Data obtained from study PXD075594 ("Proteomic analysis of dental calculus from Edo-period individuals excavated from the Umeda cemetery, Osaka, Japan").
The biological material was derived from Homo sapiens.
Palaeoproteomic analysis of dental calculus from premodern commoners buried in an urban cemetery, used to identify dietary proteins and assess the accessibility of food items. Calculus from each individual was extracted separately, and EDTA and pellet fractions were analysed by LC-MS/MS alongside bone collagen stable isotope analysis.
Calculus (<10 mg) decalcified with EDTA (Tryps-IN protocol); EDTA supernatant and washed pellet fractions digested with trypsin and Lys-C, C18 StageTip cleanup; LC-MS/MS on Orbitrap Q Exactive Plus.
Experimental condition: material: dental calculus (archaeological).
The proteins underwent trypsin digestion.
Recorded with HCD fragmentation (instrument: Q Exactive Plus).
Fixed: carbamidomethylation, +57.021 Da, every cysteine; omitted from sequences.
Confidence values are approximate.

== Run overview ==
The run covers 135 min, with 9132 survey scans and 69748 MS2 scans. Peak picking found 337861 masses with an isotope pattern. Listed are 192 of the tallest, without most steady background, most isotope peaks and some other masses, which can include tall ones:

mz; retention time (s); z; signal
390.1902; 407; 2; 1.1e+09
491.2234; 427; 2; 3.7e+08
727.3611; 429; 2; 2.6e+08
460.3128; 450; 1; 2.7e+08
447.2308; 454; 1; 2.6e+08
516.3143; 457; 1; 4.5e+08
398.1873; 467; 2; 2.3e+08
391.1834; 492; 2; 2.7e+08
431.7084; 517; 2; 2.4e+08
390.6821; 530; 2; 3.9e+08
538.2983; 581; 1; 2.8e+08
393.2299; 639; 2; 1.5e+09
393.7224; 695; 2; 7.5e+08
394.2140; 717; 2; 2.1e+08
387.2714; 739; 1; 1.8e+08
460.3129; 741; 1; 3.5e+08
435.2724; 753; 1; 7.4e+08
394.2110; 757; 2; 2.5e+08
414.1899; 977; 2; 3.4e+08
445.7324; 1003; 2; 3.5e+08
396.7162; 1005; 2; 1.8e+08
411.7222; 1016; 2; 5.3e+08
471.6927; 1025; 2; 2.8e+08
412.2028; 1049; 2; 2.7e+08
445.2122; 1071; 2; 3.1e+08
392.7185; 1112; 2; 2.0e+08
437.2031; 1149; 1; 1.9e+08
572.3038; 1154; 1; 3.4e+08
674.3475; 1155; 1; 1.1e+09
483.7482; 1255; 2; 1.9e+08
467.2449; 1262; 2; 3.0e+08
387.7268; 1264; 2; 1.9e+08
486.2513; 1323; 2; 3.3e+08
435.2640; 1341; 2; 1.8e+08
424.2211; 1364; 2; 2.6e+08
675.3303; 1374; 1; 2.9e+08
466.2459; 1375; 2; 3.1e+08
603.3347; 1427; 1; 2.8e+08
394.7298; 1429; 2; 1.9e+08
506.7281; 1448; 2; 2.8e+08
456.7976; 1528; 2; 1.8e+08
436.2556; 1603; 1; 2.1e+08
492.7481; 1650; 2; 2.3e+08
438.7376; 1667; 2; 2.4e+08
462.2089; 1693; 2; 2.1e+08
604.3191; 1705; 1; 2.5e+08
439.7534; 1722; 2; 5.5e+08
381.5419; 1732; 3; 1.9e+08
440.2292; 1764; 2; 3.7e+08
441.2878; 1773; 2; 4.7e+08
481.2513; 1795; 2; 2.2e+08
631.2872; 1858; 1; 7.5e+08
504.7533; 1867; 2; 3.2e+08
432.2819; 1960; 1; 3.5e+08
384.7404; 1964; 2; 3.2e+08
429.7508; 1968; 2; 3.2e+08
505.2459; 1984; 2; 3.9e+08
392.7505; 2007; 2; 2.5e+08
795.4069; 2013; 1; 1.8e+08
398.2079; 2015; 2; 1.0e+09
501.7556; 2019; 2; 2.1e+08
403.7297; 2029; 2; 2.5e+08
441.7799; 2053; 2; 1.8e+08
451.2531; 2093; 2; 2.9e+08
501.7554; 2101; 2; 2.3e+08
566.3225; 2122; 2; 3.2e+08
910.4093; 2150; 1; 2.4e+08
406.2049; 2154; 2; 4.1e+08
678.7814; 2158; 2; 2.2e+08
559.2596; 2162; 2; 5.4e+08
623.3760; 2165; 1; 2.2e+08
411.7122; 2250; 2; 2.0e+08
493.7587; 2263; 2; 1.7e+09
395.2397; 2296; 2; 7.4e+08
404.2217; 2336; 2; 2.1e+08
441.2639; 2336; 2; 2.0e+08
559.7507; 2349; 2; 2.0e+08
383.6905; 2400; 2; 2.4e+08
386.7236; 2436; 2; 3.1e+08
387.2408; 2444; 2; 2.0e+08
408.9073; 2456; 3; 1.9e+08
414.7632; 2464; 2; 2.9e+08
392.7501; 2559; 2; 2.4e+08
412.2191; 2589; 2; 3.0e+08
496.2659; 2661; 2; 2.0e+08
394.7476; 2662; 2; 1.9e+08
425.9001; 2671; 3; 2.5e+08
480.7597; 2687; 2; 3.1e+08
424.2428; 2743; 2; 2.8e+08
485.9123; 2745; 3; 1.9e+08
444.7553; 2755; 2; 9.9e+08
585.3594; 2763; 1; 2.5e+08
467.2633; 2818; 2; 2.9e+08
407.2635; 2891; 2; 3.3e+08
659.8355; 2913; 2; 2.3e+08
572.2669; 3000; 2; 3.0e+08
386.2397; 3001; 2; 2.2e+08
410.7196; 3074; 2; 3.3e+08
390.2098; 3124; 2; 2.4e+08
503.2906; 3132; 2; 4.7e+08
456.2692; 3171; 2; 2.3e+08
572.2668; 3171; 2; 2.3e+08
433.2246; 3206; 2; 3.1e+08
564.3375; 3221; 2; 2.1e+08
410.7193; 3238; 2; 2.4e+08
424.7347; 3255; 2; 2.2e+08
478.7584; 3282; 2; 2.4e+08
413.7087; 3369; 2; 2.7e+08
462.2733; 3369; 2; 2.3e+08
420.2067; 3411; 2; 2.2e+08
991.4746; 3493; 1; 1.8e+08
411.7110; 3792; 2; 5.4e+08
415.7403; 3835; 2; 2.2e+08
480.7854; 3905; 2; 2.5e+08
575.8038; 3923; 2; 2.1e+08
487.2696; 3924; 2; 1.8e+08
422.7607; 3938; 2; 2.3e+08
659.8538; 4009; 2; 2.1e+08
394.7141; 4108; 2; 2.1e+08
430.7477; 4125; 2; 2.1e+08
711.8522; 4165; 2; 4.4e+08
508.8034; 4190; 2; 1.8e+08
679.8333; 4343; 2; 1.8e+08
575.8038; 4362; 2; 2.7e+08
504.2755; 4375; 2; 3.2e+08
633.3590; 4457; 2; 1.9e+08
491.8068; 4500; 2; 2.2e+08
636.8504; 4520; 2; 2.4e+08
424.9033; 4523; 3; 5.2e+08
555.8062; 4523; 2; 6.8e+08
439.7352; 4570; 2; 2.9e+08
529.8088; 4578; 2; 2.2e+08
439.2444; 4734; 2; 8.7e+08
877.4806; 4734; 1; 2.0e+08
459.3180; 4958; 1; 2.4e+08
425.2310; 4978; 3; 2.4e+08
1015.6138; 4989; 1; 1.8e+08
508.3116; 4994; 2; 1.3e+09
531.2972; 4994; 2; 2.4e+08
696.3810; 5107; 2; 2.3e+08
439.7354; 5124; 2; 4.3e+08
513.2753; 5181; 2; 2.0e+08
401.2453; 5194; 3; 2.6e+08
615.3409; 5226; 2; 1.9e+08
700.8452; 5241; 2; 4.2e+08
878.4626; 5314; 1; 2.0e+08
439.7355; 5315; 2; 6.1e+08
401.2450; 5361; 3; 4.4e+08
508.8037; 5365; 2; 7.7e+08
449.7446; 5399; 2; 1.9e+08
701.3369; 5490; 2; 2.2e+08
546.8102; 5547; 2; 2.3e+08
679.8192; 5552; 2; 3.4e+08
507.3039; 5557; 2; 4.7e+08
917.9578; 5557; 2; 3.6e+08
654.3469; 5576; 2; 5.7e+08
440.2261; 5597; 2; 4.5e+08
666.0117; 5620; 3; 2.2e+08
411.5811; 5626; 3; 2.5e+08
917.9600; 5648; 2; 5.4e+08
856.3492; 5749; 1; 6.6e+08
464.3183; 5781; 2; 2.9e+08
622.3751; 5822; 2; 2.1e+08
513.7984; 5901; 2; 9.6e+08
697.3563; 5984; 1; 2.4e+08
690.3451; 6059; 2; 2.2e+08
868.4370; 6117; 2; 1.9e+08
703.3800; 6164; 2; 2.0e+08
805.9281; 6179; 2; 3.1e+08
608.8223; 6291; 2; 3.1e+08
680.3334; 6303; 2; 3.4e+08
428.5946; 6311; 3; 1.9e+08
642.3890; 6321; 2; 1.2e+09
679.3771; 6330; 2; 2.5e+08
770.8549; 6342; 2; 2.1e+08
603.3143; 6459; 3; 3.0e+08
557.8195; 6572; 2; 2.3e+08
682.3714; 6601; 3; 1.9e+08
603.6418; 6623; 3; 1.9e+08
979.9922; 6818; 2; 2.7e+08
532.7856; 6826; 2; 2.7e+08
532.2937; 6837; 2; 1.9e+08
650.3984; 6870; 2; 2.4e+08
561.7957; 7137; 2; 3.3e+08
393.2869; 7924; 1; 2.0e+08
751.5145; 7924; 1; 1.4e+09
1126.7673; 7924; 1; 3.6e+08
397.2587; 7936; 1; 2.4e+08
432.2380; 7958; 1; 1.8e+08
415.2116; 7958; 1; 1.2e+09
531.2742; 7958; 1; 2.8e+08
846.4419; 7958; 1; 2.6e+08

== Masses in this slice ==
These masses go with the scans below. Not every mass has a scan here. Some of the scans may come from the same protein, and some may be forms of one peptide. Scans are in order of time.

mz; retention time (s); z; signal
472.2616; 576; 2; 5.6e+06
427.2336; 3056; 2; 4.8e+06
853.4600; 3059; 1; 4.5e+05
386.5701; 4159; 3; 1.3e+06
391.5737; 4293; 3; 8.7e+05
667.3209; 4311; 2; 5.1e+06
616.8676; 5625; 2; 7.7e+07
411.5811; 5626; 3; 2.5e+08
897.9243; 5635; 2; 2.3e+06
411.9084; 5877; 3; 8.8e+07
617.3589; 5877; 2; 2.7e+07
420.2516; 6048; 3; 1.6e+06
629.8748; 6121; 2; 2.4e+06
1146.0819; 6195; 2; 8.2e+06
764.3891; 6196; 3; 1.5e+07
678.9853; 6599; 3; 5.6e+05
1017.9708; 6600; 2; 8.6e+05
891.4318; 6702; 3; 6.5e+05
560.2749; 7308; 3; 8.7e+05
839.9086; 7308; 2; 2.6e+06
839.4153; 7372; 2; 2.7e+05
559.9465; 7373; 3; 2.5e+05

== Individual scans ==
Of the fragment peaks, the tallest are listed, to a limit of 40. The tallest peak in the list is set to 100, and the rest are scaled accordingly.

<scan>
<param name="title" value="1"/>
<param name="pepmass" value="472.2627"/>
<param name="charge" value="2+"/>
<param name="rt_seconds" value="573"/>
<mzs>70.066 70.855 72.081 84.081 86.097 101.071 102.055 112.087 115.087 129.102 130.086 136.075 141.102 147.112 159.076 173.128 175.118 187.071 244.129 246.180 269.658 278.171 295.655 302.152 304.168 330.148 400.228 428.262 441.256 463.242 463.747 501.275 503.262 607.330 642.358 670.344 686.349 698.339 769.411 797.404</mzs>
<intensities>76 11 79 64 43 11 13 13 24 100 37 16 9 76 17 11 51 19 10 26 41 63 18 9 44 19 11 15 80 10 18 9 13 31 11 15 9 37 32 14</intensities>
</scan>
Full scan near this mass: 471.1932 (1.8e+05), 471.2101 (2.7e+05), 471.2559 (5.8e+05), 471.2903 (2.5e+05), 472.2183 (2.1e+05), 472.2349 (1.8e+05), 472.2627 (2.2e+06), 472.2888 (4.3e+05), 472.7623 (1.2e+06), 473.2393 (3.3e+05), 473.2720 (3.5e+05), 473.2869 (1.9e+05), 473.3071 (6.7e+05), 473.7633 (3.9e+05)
Peak assignments: 70.066 [imm(P)]; 72.081 [imm(V)]; 84.081 [imm(K-NH3)]; 112.087 [imm(R-NH3)]; 129.102 [y1-H2O]; 130.086 [y1-NH3]; 147.112 [y1]; 246.180 [y2]; 269.658 [b5++]; 441.256 [b4]; 463.747 [parent-NH3++]; 503.262 [y4]; 670.344 [a6]; 698.339 [b6]; 769.411 [a7]; 797.404 [b7]
Leading candidate: RVANPCVK
How sure: 95%
Competing matches: none
Protein: Antithrombin-III (SERPINC1, P01008)

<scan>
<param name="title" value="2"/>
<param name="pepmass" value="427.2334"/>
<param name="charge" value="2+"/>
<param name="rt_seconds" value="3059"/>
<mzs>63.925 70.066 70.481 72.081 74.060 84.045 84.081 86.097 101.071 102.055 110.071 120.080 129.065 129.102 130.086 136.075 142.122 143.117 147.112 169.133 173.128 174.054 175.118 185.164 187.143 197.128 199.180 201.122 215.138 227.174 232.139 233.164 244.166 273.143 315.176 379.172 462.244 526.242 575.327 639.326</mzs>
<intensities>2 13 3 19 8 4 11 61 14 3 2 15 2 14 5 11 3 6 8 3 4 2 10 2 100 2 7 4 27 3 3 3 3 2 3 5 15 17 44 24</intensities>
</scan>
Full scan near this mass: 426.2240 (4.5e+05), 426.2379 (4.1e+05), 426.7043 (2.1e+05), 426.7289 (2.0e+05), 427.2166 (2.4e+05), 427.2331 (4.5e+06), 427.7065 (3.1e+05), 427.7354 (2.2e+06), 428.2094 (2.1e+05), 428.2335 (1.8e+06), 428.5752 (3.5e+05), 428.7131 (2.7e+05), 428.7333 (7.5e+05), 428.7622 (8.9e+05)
Peak assignments: 74.060 [a1]; 86.097 [imm(L/I)]; 120.080 [imm(F)]; 175.118 [y1]; 187.143 [a2]; 197.128 [b2-H2O]; 199.180 [internal II-CO]; 215.138 [b2]; 227.174 [internal II]; 232.139 [y2]; 315.176 [y3-CH4SO]; 379.172 [y3]; 462.244 [y4-CH4SO]; 526.242 [y4]; 575.327 [y5-CH4SO]; 639.326 [y5]
Leading candidate: TIIFM(ox)GR
How sure: 95%
Competing matches: none
Protein: Antithrombin-III (SERPINC1, P01008) (or a close relative)

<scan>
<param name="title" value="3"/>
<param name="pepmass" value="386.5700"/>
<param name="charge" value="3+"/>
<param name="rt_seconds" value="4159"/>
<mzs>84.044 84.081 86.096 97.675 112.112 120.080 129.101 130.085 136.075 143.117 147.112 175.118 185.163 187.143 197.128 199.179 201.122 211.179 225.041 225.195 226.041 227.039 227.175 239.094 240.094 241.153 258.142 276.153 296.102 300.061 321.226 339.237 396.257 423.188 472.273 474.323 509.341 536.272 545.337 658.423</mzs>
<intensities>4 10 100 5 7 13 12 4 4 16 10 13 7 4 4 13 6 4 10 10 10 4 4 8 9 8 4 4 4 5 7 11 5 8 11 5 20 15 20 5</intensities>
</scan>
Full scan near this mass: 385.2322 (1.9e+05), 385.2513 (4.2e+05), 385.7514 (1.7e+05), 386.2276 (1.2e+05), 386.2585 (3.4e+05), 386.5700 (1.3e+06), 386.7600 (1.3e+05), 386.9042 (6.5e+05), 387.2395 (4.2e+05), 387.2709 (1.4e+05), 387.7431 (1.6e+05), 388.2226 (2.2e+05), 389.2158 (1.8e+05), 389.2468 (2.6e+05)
Peak assignments: 84.081 [imm(K-NH3)]; 86.096 [imm(L/I)]; 129.101 [y1-H2O]; 130.085 [y1-NH3]; 147.112 [y1]; 199.179 [internal II-CO]; 227.175 [internal II]; 258.142 [y2-H2O]; 276.153 [y2]; 321.226 [b3-H2O]; 339.237 [b3]; 423.188 [y3]; 472.273 [y4-CH4SO]; 509.341 [b5]; 536.272 [y4]
Leading candidate: KPIIGILM(ox)Q(deam)K
How sure: 99%
Competing matches: none
Protein: Gamma-glutamyl hydrolase (GGH, Q92820)

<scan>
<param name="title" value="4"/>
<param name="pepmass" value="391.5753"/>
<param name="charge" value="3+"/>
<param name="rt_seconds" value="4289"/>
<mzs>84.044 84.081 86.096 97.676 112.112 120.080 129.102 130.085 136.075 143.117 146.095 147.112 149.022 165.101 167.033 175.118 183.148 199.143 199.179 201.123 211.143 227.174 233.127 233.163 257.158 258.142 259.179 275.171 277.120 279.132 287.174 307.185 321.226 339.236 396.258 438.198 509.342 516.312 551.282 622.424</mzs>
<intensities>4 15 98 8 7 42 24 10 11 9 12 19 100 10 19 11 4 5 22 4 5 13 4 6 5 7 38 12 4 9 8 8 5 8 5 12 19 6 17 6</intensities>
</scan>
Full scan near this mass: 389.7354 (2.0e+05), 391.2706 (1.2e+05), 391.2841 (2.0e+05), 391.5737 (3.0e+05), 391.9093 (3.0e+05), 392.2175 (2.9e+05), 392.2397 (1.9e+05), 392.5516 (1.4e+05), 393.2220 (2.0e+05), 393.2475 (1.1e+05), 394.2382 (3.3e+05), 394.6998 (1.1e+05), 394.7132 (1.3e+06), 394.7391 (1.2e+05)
Compared with scan 3, this peptide measures about 15.02 Da heavier. Recurring here: scan 3's b3, b5 and y1. Moved by the same mass: that scan's y3 to 438.198, y4 to 551.282.
Peak assignments: 84.044 [imm(Q-NH3)]; 84.081 [imm(K-NH3)]; 86.096 [imm(L/I)]; 129.102 [y1-H2O]; 130.085 [y1-NH3]; 147.112 [y1]; 257.158 [y2-H2O]; 258.142 [y2-NH3]; 275.171 [y2]; 321.226 [b3-H2O]; 339.236 [b3]; 438.198 [y3]; 509.342 [b5]; 551.282 [y4]; 622.424 [b6]
Leading candidate: KPIIGILM(diox)QK
How sure: 90%
Competing matches: none
Protein: Gamma-glutamyl hydrolase (GGH, Q92820)

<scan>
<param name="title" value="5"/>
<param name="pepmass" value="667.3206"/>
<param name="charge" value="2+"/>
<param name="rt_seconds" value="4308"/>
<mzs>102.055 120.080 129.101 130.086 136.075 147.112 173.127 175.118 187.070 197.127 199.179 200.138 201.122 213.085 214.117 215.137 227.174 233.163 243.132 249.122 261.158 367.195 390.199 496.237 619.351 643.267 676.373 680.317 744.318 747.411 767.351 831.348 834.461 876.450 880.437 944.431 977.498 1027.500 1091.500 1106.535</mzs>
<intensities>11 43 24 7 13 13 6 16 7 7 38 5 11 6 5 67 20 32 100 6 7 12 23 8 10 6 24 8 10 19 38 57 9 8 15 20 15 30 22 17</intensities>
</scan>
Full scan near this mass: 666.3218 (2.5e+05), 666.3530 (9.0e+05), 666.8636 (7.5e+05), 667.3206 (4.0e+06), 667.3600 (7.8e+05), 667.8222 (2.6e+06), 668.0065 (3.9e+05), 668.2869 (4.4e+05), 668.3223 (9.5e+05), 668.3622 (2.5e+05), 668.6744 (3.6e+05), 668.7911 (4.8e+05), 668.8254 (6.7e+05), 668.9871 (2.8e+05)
Peak assignments: 102.055 [imm(E)]; 120.080 [imm(F)]; 129.101 [y1-H2O]; 130.086 [y1-NH3]; 136.075 [imm(Y)]; 147.112 [y1]; 173.127 [internal IS-CO]; 187.070 [internal EG]; 201.122 [internal IS]; 215.137 [a2]; 233.163 [internal FI-CO]; 243.132 [b2]; 261.158 [internal FI]; 367.195 [y3]; 390.199 [b3]; 496.237 [y4]; 643.267 [y5]; 680.317 [y6-CH4SO]; 744.318 [y6]; 767.351 [y7-CH4SO]; 831.348 [y7]; 880.437 [y8-CH4SO]; 944.431 [y8]; 1027.500 [y9-CH4SO]; 1091.500 [y9]
Leading candidate: IEFISTM(ox)EGYK
How sure: 99%
Competing matches: none
Protein: Gamma-glutamyl hydrolase (GGH, Q92820)

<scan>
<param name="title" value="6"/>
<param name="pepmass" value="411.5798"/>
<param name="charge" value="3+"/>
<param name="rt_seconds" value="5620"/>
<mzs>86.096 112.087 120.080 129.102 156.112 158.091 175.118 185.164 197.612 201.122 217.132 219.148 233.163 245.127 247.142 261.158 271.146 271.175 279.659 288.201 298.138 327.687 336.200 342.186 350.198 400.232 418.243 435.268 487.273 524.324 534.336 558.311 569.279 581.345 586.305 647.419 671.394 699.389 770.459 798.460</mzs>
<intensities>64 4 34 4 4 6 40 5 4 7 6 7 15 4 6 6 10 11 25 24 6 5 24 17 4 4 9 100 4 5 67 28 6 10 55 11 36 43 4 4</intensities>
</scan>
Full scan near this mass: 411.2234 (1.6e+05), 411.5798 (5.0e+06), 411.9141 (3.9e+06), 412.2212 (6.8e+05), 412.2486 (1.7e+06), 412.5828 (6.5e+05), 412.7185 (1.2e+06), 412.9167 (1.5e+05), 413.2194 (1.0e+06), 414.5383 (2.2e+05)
Peak assignments: 86.096 [imm(L/I)]; 112.087 [imm(R-NH3)]; 120.080 [imm(F)]; 158.091 [a2]; 175.118 [y1]; 217.132 [internal PF-CO]; 219.148 [internal VF-CO]; 233.163 [internal FL-CO]; 245.127 [internal PF]; 247.142 [internal VF]; 261.158 [internal FL]; 271.175 [y2-NH3]; 288.201 [y2]; 342.186 [b3]; 350.198 [b6++]; 418.243 [y3-NH3]; 435.268 [y3]; 524.324 [y8++]; 534.336 [y4]; 558.311 [a5]; 569.279 [b5-NH3]; 581.345 [y9++]; 586.305 [b5]; 647.419 [y5]; 671.394 [a6]; 699.389 [b6]; 770.459 [a7]; 798.460 [b7]
Leading candidate: ANRPFLVFIR
How sure: 99%
Competing matches: none
Protein: Antithrombin-III (SERPINC1, P01008)

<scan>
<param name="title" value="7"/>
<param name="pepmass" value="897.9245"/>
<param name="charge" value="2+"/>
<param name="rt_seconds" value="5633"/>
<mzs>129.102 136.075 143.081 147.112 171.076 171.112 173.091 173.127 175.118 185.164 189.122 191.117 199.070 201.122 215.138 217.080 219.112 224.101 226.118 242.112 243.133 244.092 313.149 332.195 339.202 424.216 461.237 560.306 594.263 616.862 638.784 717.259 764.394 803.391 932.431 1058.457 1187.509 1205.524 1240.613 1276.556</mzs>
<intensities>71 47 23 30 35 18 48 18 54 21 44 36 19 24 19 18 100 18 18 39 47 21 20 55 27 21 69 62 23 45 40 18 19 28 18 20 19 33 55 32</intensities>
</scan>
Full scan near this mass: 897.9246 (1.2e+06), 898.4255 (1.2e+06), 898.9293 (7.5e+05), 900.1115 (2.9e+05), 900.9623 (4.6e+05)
Peak assignments: 171.112 [y2-H2O]; 189.122 [y2]; 191.117 [a2]; 219.112 [b2]; 332.195 [b3]; 461.237 [b4]; 560.306 [b5]; 803.391 [b7]; 932.431 [b8]; 1187.509 [b11-H2O]; 1205.524 [b11]; 1276.556 [b12]
Leading candidate: AFLEVNEEGSEAAASTAV
How sure: 99%
Competing matches: none
Protein: Antithrombin-III (SERPINC1, P01008)

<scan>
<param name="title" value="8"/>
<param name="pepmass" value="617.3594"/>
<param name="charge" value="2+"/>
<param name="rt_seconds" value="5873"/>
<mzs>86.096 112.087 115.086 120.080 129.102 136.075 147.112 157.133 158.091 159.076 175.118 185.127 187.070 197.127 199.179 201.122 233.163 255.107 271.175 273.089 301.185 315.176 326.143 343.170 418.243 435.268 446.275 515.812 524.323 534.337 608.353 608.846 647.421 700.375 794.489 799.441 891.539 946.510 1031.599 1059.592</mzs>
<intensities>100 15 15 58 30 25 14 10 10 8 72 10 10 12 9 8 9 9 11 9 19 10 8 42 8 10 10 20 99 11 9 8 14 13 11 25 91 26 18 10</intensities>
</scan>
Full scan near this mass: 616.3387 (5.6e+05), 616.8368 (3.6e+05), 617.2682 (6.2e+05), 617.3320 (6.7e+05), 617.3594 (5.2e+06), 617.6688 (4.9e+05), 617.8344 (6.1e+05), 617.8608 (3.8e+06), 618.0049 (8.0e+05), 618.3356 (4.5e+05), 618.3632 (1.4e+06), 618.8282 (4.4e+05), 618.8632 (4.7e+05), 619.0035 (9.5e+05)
Against scan 6, the neutral mass is about 0.99 Da heavier. The peaks in common include that scan's y1, y3, y4, y5 and y8++. Shifted by that mass: scan 6's b3 to 343.170, b6 to 700.375, b7 to 799.441.
Peak assignments: 86.096 [imm(L/I)]; 112.087 [imm(R-NH3)]; 120.080 [imm(F)]; 158.091 [y1-NH3]; 159.076 [a2]; 175.118 [y1]; 187.070 [b2]; 271.175 [y2-NH3]; 315.176 [a3]; 326.143 [b3-NH3]; 343.170 [b3]; 418.243 [y3-NH3]; 435.268 [y3]; 446.275 [y7++]; 515.812 [y8-NH3++]; 524.323 [y8++]; 534.337 [y4]; 608.353 [parent-H2O++]; 608.846 [parent-NH3++]; 647.421 [y5]; 700.375 [b6]; 794.489 [y6]; 799.441 [b7]; 891.539 [y7]; 946.510 [b8]; 1031.599 [a9]; 1059.592 [b9]
Leading candidate: AN(deam)RPFLVFIR
How sure: 99%
Competing matches: none
Protein: Antithrombin-III (SERPINC1, P01008)

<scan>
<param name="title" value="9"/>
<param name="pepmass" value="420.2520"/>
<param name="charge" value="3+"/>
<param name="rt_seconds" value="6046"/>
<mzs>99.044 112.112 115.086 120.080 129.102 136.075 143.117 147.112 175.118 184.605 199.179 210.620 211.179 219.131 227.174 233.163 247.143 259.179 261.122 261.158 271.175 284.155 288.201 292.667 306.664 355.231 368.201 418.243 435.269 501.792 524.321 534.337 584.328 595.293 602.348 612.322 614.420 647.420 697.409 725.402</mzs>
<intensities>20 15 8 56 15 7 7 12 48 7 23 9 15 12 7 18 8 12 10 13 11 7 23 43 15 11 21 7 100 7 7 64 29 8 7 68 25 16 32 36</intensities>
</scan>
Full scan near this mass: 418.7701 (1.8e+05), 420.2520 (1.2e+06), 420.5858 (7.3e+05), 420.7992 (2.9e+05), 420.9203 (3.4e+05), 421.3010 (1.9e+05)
Compared with scan 6, this peptide measures about 26.02 Da heavier. Shared peaks include scan 6's y1, y2, y3, y4, y5 and y8++. Shifted by that mass: scan 6's b3 to 368.201, b5 to 612.322, b6 to 725.402.
Peak assignments: 120.080 [imm(F)]; 175.118 [y1]; 184.605 [b3++]; 233.163 [internal FL-CO]; 247.143 [internal VF]; 261.158 [internal FL]; 271.175 [y2-NH3]; 288.201 [y2]; 306.664 [b5++]; 368.201 [b3]; 418.243 [y3-NH3]; 435.269 [y3]; 524.321 [y8++]; 534.337 [y4]; 584.328 [a5]; 595.293 [b5-NH3]; 612.322 [b5]; 647.420 [y5]; 697.409 [a6]; 725.402 [b6]
Leading candidate: (+26)-ANRPFLVFIR
How sure: 90%
Competing matches: none
Protein: Antithrombin-III (SERPINC1, P01008)

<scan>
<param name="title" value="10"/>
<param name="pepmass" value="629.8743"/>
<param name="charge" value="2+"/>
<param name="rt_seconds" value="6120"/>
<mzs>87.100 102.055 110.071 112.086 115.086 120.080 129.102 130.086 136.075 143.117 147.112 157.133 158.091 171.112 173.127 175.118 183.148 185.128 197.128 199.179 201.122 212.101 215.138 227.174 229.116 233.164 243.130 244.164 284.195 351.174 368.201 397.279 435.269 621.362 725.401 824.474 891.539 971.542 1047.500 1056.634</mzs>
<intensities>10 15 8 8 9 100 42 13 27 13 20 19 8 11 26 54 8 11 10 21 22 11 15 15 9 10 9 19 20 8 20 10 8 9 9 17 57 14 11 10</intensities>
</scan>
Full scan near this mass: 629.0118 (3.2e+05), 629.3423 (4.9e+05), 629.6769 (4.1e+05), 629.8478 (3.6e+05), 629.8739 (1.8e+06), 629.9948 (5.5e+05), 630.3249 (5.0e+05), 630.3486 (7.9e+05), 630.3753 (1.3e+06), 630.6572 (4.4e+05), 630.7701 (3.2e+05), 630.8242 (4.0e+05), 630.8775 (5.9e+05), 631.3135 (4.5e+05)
The same neutral mass as scan 9, in a different charge state. Recurring here: that scan's b3, b6, y1 and y3.
Peak assignments: 112.086 [imm(R-NH3)]; 120.080 [imm(F)]; 158.091 [y1-NH3]; 175.118 [y1]; 212.101 [b2]; 351.174 [b3-NH3]; 368.201 [b3]; 435.269 [y3]; 621.362 [parent-NH3++]; 725.401 [b6]; 824.474 [b7]; 891.539 [y7]; 971.542 [b8]
Leading candidate: (+26)-ANRPFLVFIR
How sure: 80%
Competing matches: none
Protein: Antithrombin-III (SERPINC1, P01008), if the peptide is right

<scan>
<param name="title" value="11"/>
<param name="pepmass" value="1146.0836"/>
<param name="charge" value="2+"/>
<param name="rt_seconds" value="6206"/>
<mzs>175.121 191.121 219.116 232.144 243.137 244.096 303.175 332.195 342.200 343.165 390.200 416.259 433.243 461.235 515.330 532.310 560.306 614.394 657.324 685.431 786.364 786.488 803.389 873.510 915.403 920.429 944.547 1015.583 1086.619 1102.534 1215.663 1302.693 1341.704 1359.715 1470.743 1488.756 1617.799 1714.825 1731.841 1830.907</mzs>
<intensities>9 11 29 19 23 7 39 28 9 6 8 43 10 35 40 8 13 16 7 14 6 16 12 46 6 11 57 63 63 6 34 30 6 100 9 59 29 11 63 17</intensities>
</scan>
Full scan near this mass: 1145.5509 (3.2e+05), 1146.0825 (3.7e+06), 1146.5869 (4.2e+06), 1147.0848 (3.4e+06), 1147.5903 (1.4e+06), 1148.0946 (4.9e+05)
Compared with scan 7, the neutral mass is about 496.32 Da heavier. Recurring here: scan 7's b3, b4, b5 and b7. Moved by the same mass: scan 7's y2 to 685.431 (y7 here).
Peak assignments: 303.175 [y3]; 332.195 [b3]; 342.200 [internal LEV]; 390.200 [internal FLE]; 416.259 [y4]; 433.243 [a4]; 461.235 [b4]; 515.330 [y5]; 532.310 [a5]; 560.306 [b5]; 614.394 [y6]; 657.324 [b6-NH3]; 685.431 [y7]; 786.364 [b7-NH3]; 803.389 [b7]; 873.510 [y9]; 915.403 [b8-NH3]; 944.547 [y10]; 1015.583 [y11]; 1086.619 [y12]; 1215.663 [y13]; 1302.693 [y14]; 1341.704 [y15-H2O]; 1359.715 [y15]; 1470.743 [y16-H2O]; 1488.756 [y16]; 1617.799 [y17]; 1714.825 [y18-NH3]; 1731.841 [y18]; 1830.907 [y19]
Leading candidate: AFLEVNEEGSEAAASTAVVIAGR
How sure: 99%
Competing matches: none
Protein: Antithrombin-III (SERPINC1, P01008)

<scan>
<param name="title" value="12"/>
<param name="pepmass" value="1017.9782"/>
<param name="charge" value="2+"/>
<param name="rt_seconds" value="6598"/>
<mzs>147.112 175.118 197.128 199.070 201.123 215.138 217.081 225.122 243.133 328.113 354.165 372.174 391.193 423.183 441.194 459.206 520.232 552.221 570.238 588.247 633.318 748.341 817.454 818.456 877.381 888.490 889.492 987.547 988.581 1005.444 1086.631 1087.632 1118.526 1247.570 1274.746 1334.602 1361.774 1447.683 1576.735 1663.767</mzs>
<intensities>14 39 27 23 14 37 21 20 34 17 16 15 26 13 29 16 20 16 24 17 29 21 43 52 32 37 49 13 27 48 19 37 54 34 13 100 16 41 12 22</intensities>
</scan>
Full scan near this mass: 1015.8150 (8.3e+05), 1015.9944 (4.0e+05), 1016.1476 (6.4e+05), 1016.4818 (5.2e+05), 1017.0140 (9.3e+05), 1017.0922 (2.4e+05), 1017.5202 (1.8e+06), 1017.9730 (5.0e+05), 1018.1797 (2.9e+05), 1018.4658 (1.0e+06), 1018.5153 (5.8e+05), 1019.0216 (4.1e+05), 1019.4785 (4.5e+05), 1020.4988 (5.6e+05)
Peak assignments: 175.118 [y1]; 199.070 [internal ES-H2O]; 201.123 [internal IS]; 215.138 [a2]; 217.081 [internal ES]; 225.122 [b2-H2O]; 243.133 [b2]; 354.165 [b3-H2O]; 372.174 [b3]; 391.193 [y3]; 441.194 [b4-H2O]; 459.206 [b4]; 520.232 [y4]; 570.238 [b5-H2O]; 588.247 [b5]; 633.318 [y5]; 748.341 [y6]; 877.381 [y7]; 1005.444 [y8]; 1118.526 [y9]; 1247.570 [y10]; 1334.602 [y11]; 1447.683 [y12]; 1576.735 [y13]; 1663.767 [y14]
Leading candidate: ELESQ(deam)ISELQEDLESER
How sure: 90%
Competing matches: none
Protein: Myosin-9 (MYH9, P35579)

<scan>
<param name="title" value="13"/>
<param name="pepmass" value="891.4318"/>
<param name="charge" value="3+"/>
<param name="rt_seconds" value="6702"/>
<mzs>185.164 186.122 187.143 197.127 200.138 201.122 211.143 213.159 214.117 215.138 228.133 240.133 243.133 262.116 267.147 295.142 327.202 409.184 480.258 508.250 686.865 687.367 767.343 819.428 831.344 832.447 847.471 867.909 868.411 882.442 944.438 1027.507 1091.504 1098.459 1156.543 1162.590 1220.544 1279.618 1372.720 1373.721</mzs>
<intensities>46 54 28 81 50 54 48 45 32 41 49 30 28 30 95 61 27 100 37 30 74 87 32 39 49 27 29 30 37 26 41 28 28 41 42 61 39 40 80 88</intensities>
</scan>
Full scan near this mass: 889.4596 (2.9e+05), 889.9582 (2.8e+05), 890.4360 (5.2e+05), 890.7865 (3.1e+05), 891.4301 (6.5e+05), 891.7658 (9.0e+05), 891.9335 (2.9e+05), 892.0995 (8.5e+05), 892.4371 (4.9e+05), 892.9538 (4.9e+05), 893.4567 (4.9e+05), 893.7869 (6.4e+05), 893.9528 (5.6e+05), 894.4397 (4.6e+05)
Relative to scan 5, the neutral mass is about 1338.65 Da heavier. The peaks in common include scan 5's y7, y8 and y9.
Peak assignments: 267.147 [a2]; 295.142 [b2]; 327.202 [internal NVL]; 409.184 [b3]; 480.258 [a4]; 508.250 [b4]; 831.344 [y7]; 867.909 [y15++]; 868.411 [y15++ iso1]; 944.438 [y8]; 1027.507 [y9-CH4SO]; 1091.504 [y9]; 1156.543 [y10-CH4SO]; 1220.544 [y10]
Leading candidate: FFNVLTTN(deam)TDGKIEFISTM(ox)EGYK
How sure: 80%
Competing matches: FFNVLTTNTDGKIEFISTM(ox)EGYK isolated at M+1, 5%
The 1 Da shift has two readings: isotope or deamidation.
Protein: Gamma-glutamyl hydrolase (GGH, Q92820)

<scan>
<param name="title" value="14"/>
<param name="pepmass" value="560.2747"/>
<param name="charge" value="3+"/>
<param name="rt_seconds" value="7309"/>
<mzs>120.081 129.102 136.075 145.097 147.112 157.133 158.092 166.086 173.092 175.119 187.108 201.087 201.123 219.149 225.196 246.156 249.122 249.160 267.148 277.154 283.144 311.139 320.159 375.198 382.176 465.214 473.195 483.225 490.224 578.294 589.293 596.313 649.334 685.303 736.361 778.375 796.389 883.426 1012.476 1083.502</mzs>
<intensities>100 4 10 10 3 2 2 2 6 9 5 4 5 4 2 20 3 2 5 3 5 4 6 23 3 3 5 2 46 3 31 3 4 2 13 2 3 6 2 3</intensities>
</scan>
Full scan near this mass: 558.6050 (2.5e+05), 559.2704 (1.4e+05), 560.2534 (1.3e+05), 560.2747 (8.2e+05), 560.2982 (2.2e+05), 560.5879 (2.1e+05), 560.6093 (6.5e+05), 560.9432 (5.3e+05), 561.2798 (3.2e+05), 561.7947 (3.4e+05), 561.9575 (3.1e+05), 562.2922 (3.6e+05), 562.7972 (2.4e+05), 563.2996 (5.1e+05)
Peak assignments: 120.081 [imm(F)]; 136.075 [imm(Y)]; 145.097 [a2]; 158.092 [y1-NH3]; 173.092 [b2]; 175.119 [y1]; 201.087 [internal AE]; 246.156 [y2]; 249.160 [internal YL-CO]; 277.154 [internal YL]; 283.144 [internal FY-CO]; 311.139 [internal FY]; 320.159 [b3]; 375.198 [y3]; 382.176 [internal AFY]; 465.214 [b4-H2O]; 473.195 [y4-NH3]; 483.225 [b4]; 490.224 [y4]; 578.294 [b5-H2O]; 589.293 [y5]; 649.334 [b6-H2O]; 736.361 [y6]; 778.375 [b7-H2O]; 796.389 [b7]; 883.426 [y7]; 1012.476 [y8]; 1083.502 [y9]
Leading candidate: TAFYLAEFFVN(deam)EAR
How sure: 99%
Competing matches: none
Protein: Gamma-glutamyl hydrolase (GGH, Q92820)

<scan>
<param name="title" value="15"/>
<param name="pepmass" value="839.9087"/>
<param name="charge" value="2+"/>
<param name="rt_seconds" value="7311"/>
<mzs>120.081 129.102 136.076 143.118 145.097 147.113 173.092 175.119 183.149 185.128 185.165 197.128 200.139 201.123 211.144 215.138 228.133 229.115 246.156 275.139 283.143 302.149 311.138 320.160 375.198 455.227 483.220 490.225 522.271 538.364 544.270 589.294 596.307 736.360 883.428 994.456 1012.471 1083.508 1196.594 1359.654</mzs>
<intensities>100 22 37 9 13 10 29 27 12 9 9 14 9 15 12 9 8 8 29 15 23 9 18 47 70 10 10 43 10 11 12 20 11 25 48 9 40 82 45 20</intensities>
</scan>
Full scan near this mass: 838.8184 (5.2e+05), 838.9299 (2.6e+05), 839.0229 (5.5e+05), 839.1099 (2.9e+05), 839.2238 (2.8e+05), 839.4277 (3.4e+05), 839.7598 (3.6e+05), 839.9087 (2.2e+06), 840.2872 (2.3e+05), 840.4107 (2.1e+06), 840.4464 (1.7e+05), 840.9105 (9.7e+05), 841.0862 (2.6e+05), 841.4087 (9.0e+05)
The same neutral mass as scan 14, in a different charge state and at about the same time. Shared peaks include that scan's y2, y3, y4, y5, y6, y7, y8 and y9.
Peak assignments: 120.081 [imm(F)]; 136.076 [imm(Y)]; 145.097 [a2]; 173.092 [b2]; 175.119 [y1]; 185.128 [internal LA]; 246.156 [y2]; 283.143 [internal FY-CO]; 302.149 [b3-H2O]; 311.138 [internal FY]; 320.160 [b3]; 375.198 [y3]; 455.227 [a4]; 483.220 [b4]; 490.225 [y4]; 589.294 [y5]; 596.307 [b5]; 736.360 [y6]; 883.428 [y7]; 994.456 [y8-H2O]; 1012.471 [y8]; 1083.508 [y9]; 1196.594 [y10]; 1359.654 [y11]
Leading candidate: TAFYLAEFFVN(deam)EAR
How sure: 99%
Competing matches: none
Protein: Gamma-glutamyl hydrolase (GGH, Q92820)

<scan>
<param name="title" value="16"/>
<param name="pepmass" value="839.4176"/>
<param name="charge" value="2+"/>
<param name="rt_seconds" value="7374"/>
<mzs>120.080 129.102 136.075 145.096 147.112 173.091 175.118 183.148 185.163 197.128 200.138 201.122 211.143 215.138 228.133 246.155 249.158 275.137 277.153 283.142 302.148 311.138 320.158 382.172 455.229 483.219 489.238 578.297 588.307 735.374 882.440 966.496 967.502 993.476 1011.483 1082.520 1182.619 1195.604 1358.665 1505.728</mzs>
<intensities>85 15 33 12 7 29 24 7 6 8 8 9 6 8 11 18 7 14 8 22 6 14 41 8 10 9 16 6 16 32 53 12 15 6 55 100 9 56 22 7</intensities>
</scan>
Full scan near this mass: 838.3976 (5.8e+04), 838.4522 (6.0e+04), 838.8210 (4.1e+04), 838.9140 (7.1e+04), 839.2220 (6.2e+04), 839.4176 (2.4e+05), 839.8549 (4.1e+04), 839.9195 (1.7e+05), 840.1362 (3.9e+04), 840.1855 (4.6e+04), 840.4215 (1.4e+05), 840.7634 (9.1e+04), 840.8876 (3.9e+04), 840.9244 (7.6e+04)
Compared with scan 14, the neutral mass is about 0.98 Da lighter. Shared peaks include scan 14's b2, b3, b4, y1 and y2. Moved by the same mass: that scan's y4 to 489.238, y5 to 588.307, y6 to 735.374, y7 to 882.440, y8 to 1011.483.
Peak assignments: 120.080 [imm(F)]; 136.075 [imm(Y)]; 145.096 [a2]; 173.091 [b2]; 175.118 [y1]; 246.155 [y2]; 249.158 [internal YL-CO]; 277.153 [internal YL]; 283.142 [internal FY-CO]; 302.148 [b3-H2O]; 311.138 [internal FY]; 320.158 [b3]; 382.172 [internal AFY]; 455.229 [a4]; 483.219 [b4]; 489.238 [y4]; 578.297 [b5-H2O]; 588.307 [y5]; 735.374 [y6]; 882.440 [y7]; 993.476 [y8-H2O]; 1011.483 [y8]; 1082.520 [y9]; 1195.604 [y10]; 1358.665 [y11]; 1505.728 [y12]
Leading candidate: TAFYLAEFFVNEAR
How sure: 99%
Competing matches: none
Protein: Gamma-glutamyl hydrolase (GGH, Q92820)

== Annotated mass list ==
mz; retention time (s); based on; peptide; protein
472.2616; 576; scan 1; RVANPCVK; SERPINC1
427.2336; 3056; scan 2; TIIFM(ox)GR; SERPINC1 (or a close relative)
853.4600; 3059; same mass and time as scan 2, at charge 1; TIIFM(ox)GR; SERPINC1 (or a close relative)
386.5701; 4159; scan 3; KPIIGILM(ox)Q(deam)K; GGH
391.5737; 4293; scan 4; KPIIGILM(diox)QK; GGH
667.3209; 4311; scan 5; IEFISTM(ox)EGYK; GGH
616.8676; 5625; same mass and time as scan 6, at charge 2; ANRPFLVFIR; SERPINC1
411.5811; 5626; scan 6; ANRPFLVFIR; SERPINC1
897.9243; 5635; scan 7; AFLEVNEEGSEAAASTAV; SERPINC1
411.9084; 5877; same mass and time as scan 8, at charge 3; AN(deam)RPFLVFIR; SERPINC1
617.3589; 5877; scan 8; AN(deam)RPFLVFIR; SERPINC1
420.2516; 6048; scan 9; (+26)-ANRPFLVFIR; SERPINC1
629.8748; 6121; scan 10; (+26)-ANRPFLVFIR (uncertain); SERPINC1, if the peptide is right
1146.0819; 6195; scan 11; AFLEVNEEGSEAAASTAVVIAGR; SERPINC1
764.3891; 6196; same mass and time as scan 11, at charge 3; AFLEVNEEGSEAAASTAVVIAGR; SERPINC1
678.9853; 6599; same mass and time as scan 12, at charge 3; ELESQ(deam)ISELQEDLESER; MYH9
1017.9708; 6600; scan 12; ELESQ(deam)ISELQEDLESER; MYH9
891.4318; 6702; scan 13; FFNVLTTN(deam)TDGKIEFISTM(ox)EGYK (uncertain); GGH
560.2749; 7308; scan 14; TAFYLAEFFVN(deam)EAR; GGH
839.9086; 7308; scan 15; TAFYLAEFFVN(deam)EAR; GGH
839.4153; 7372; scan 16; TAFYLAEFFVNEAR; GGH
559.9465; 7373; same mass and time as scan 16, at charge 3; TAFYLAEFFVNEAR; GGH

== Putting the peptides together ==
- Scans 1, 2, 6, 7, 8, 9 and 11: 5 peptides of Antithrombin-III (SERPINC1, P01008). These scans cover residues 403-425, 436-445 and 451-464 of its 464 residues. 1 of the peptides could also come from a close relative. Scan 10 may belong here too.
- Scans 3, 4, 5, 13, 14, 15 and 16: 4 peptides of Gamma-glutamyl hydrolase (GGH, Q92820). These scans cover residues 33-42, 213-235 and 267-280 of its 318 residues.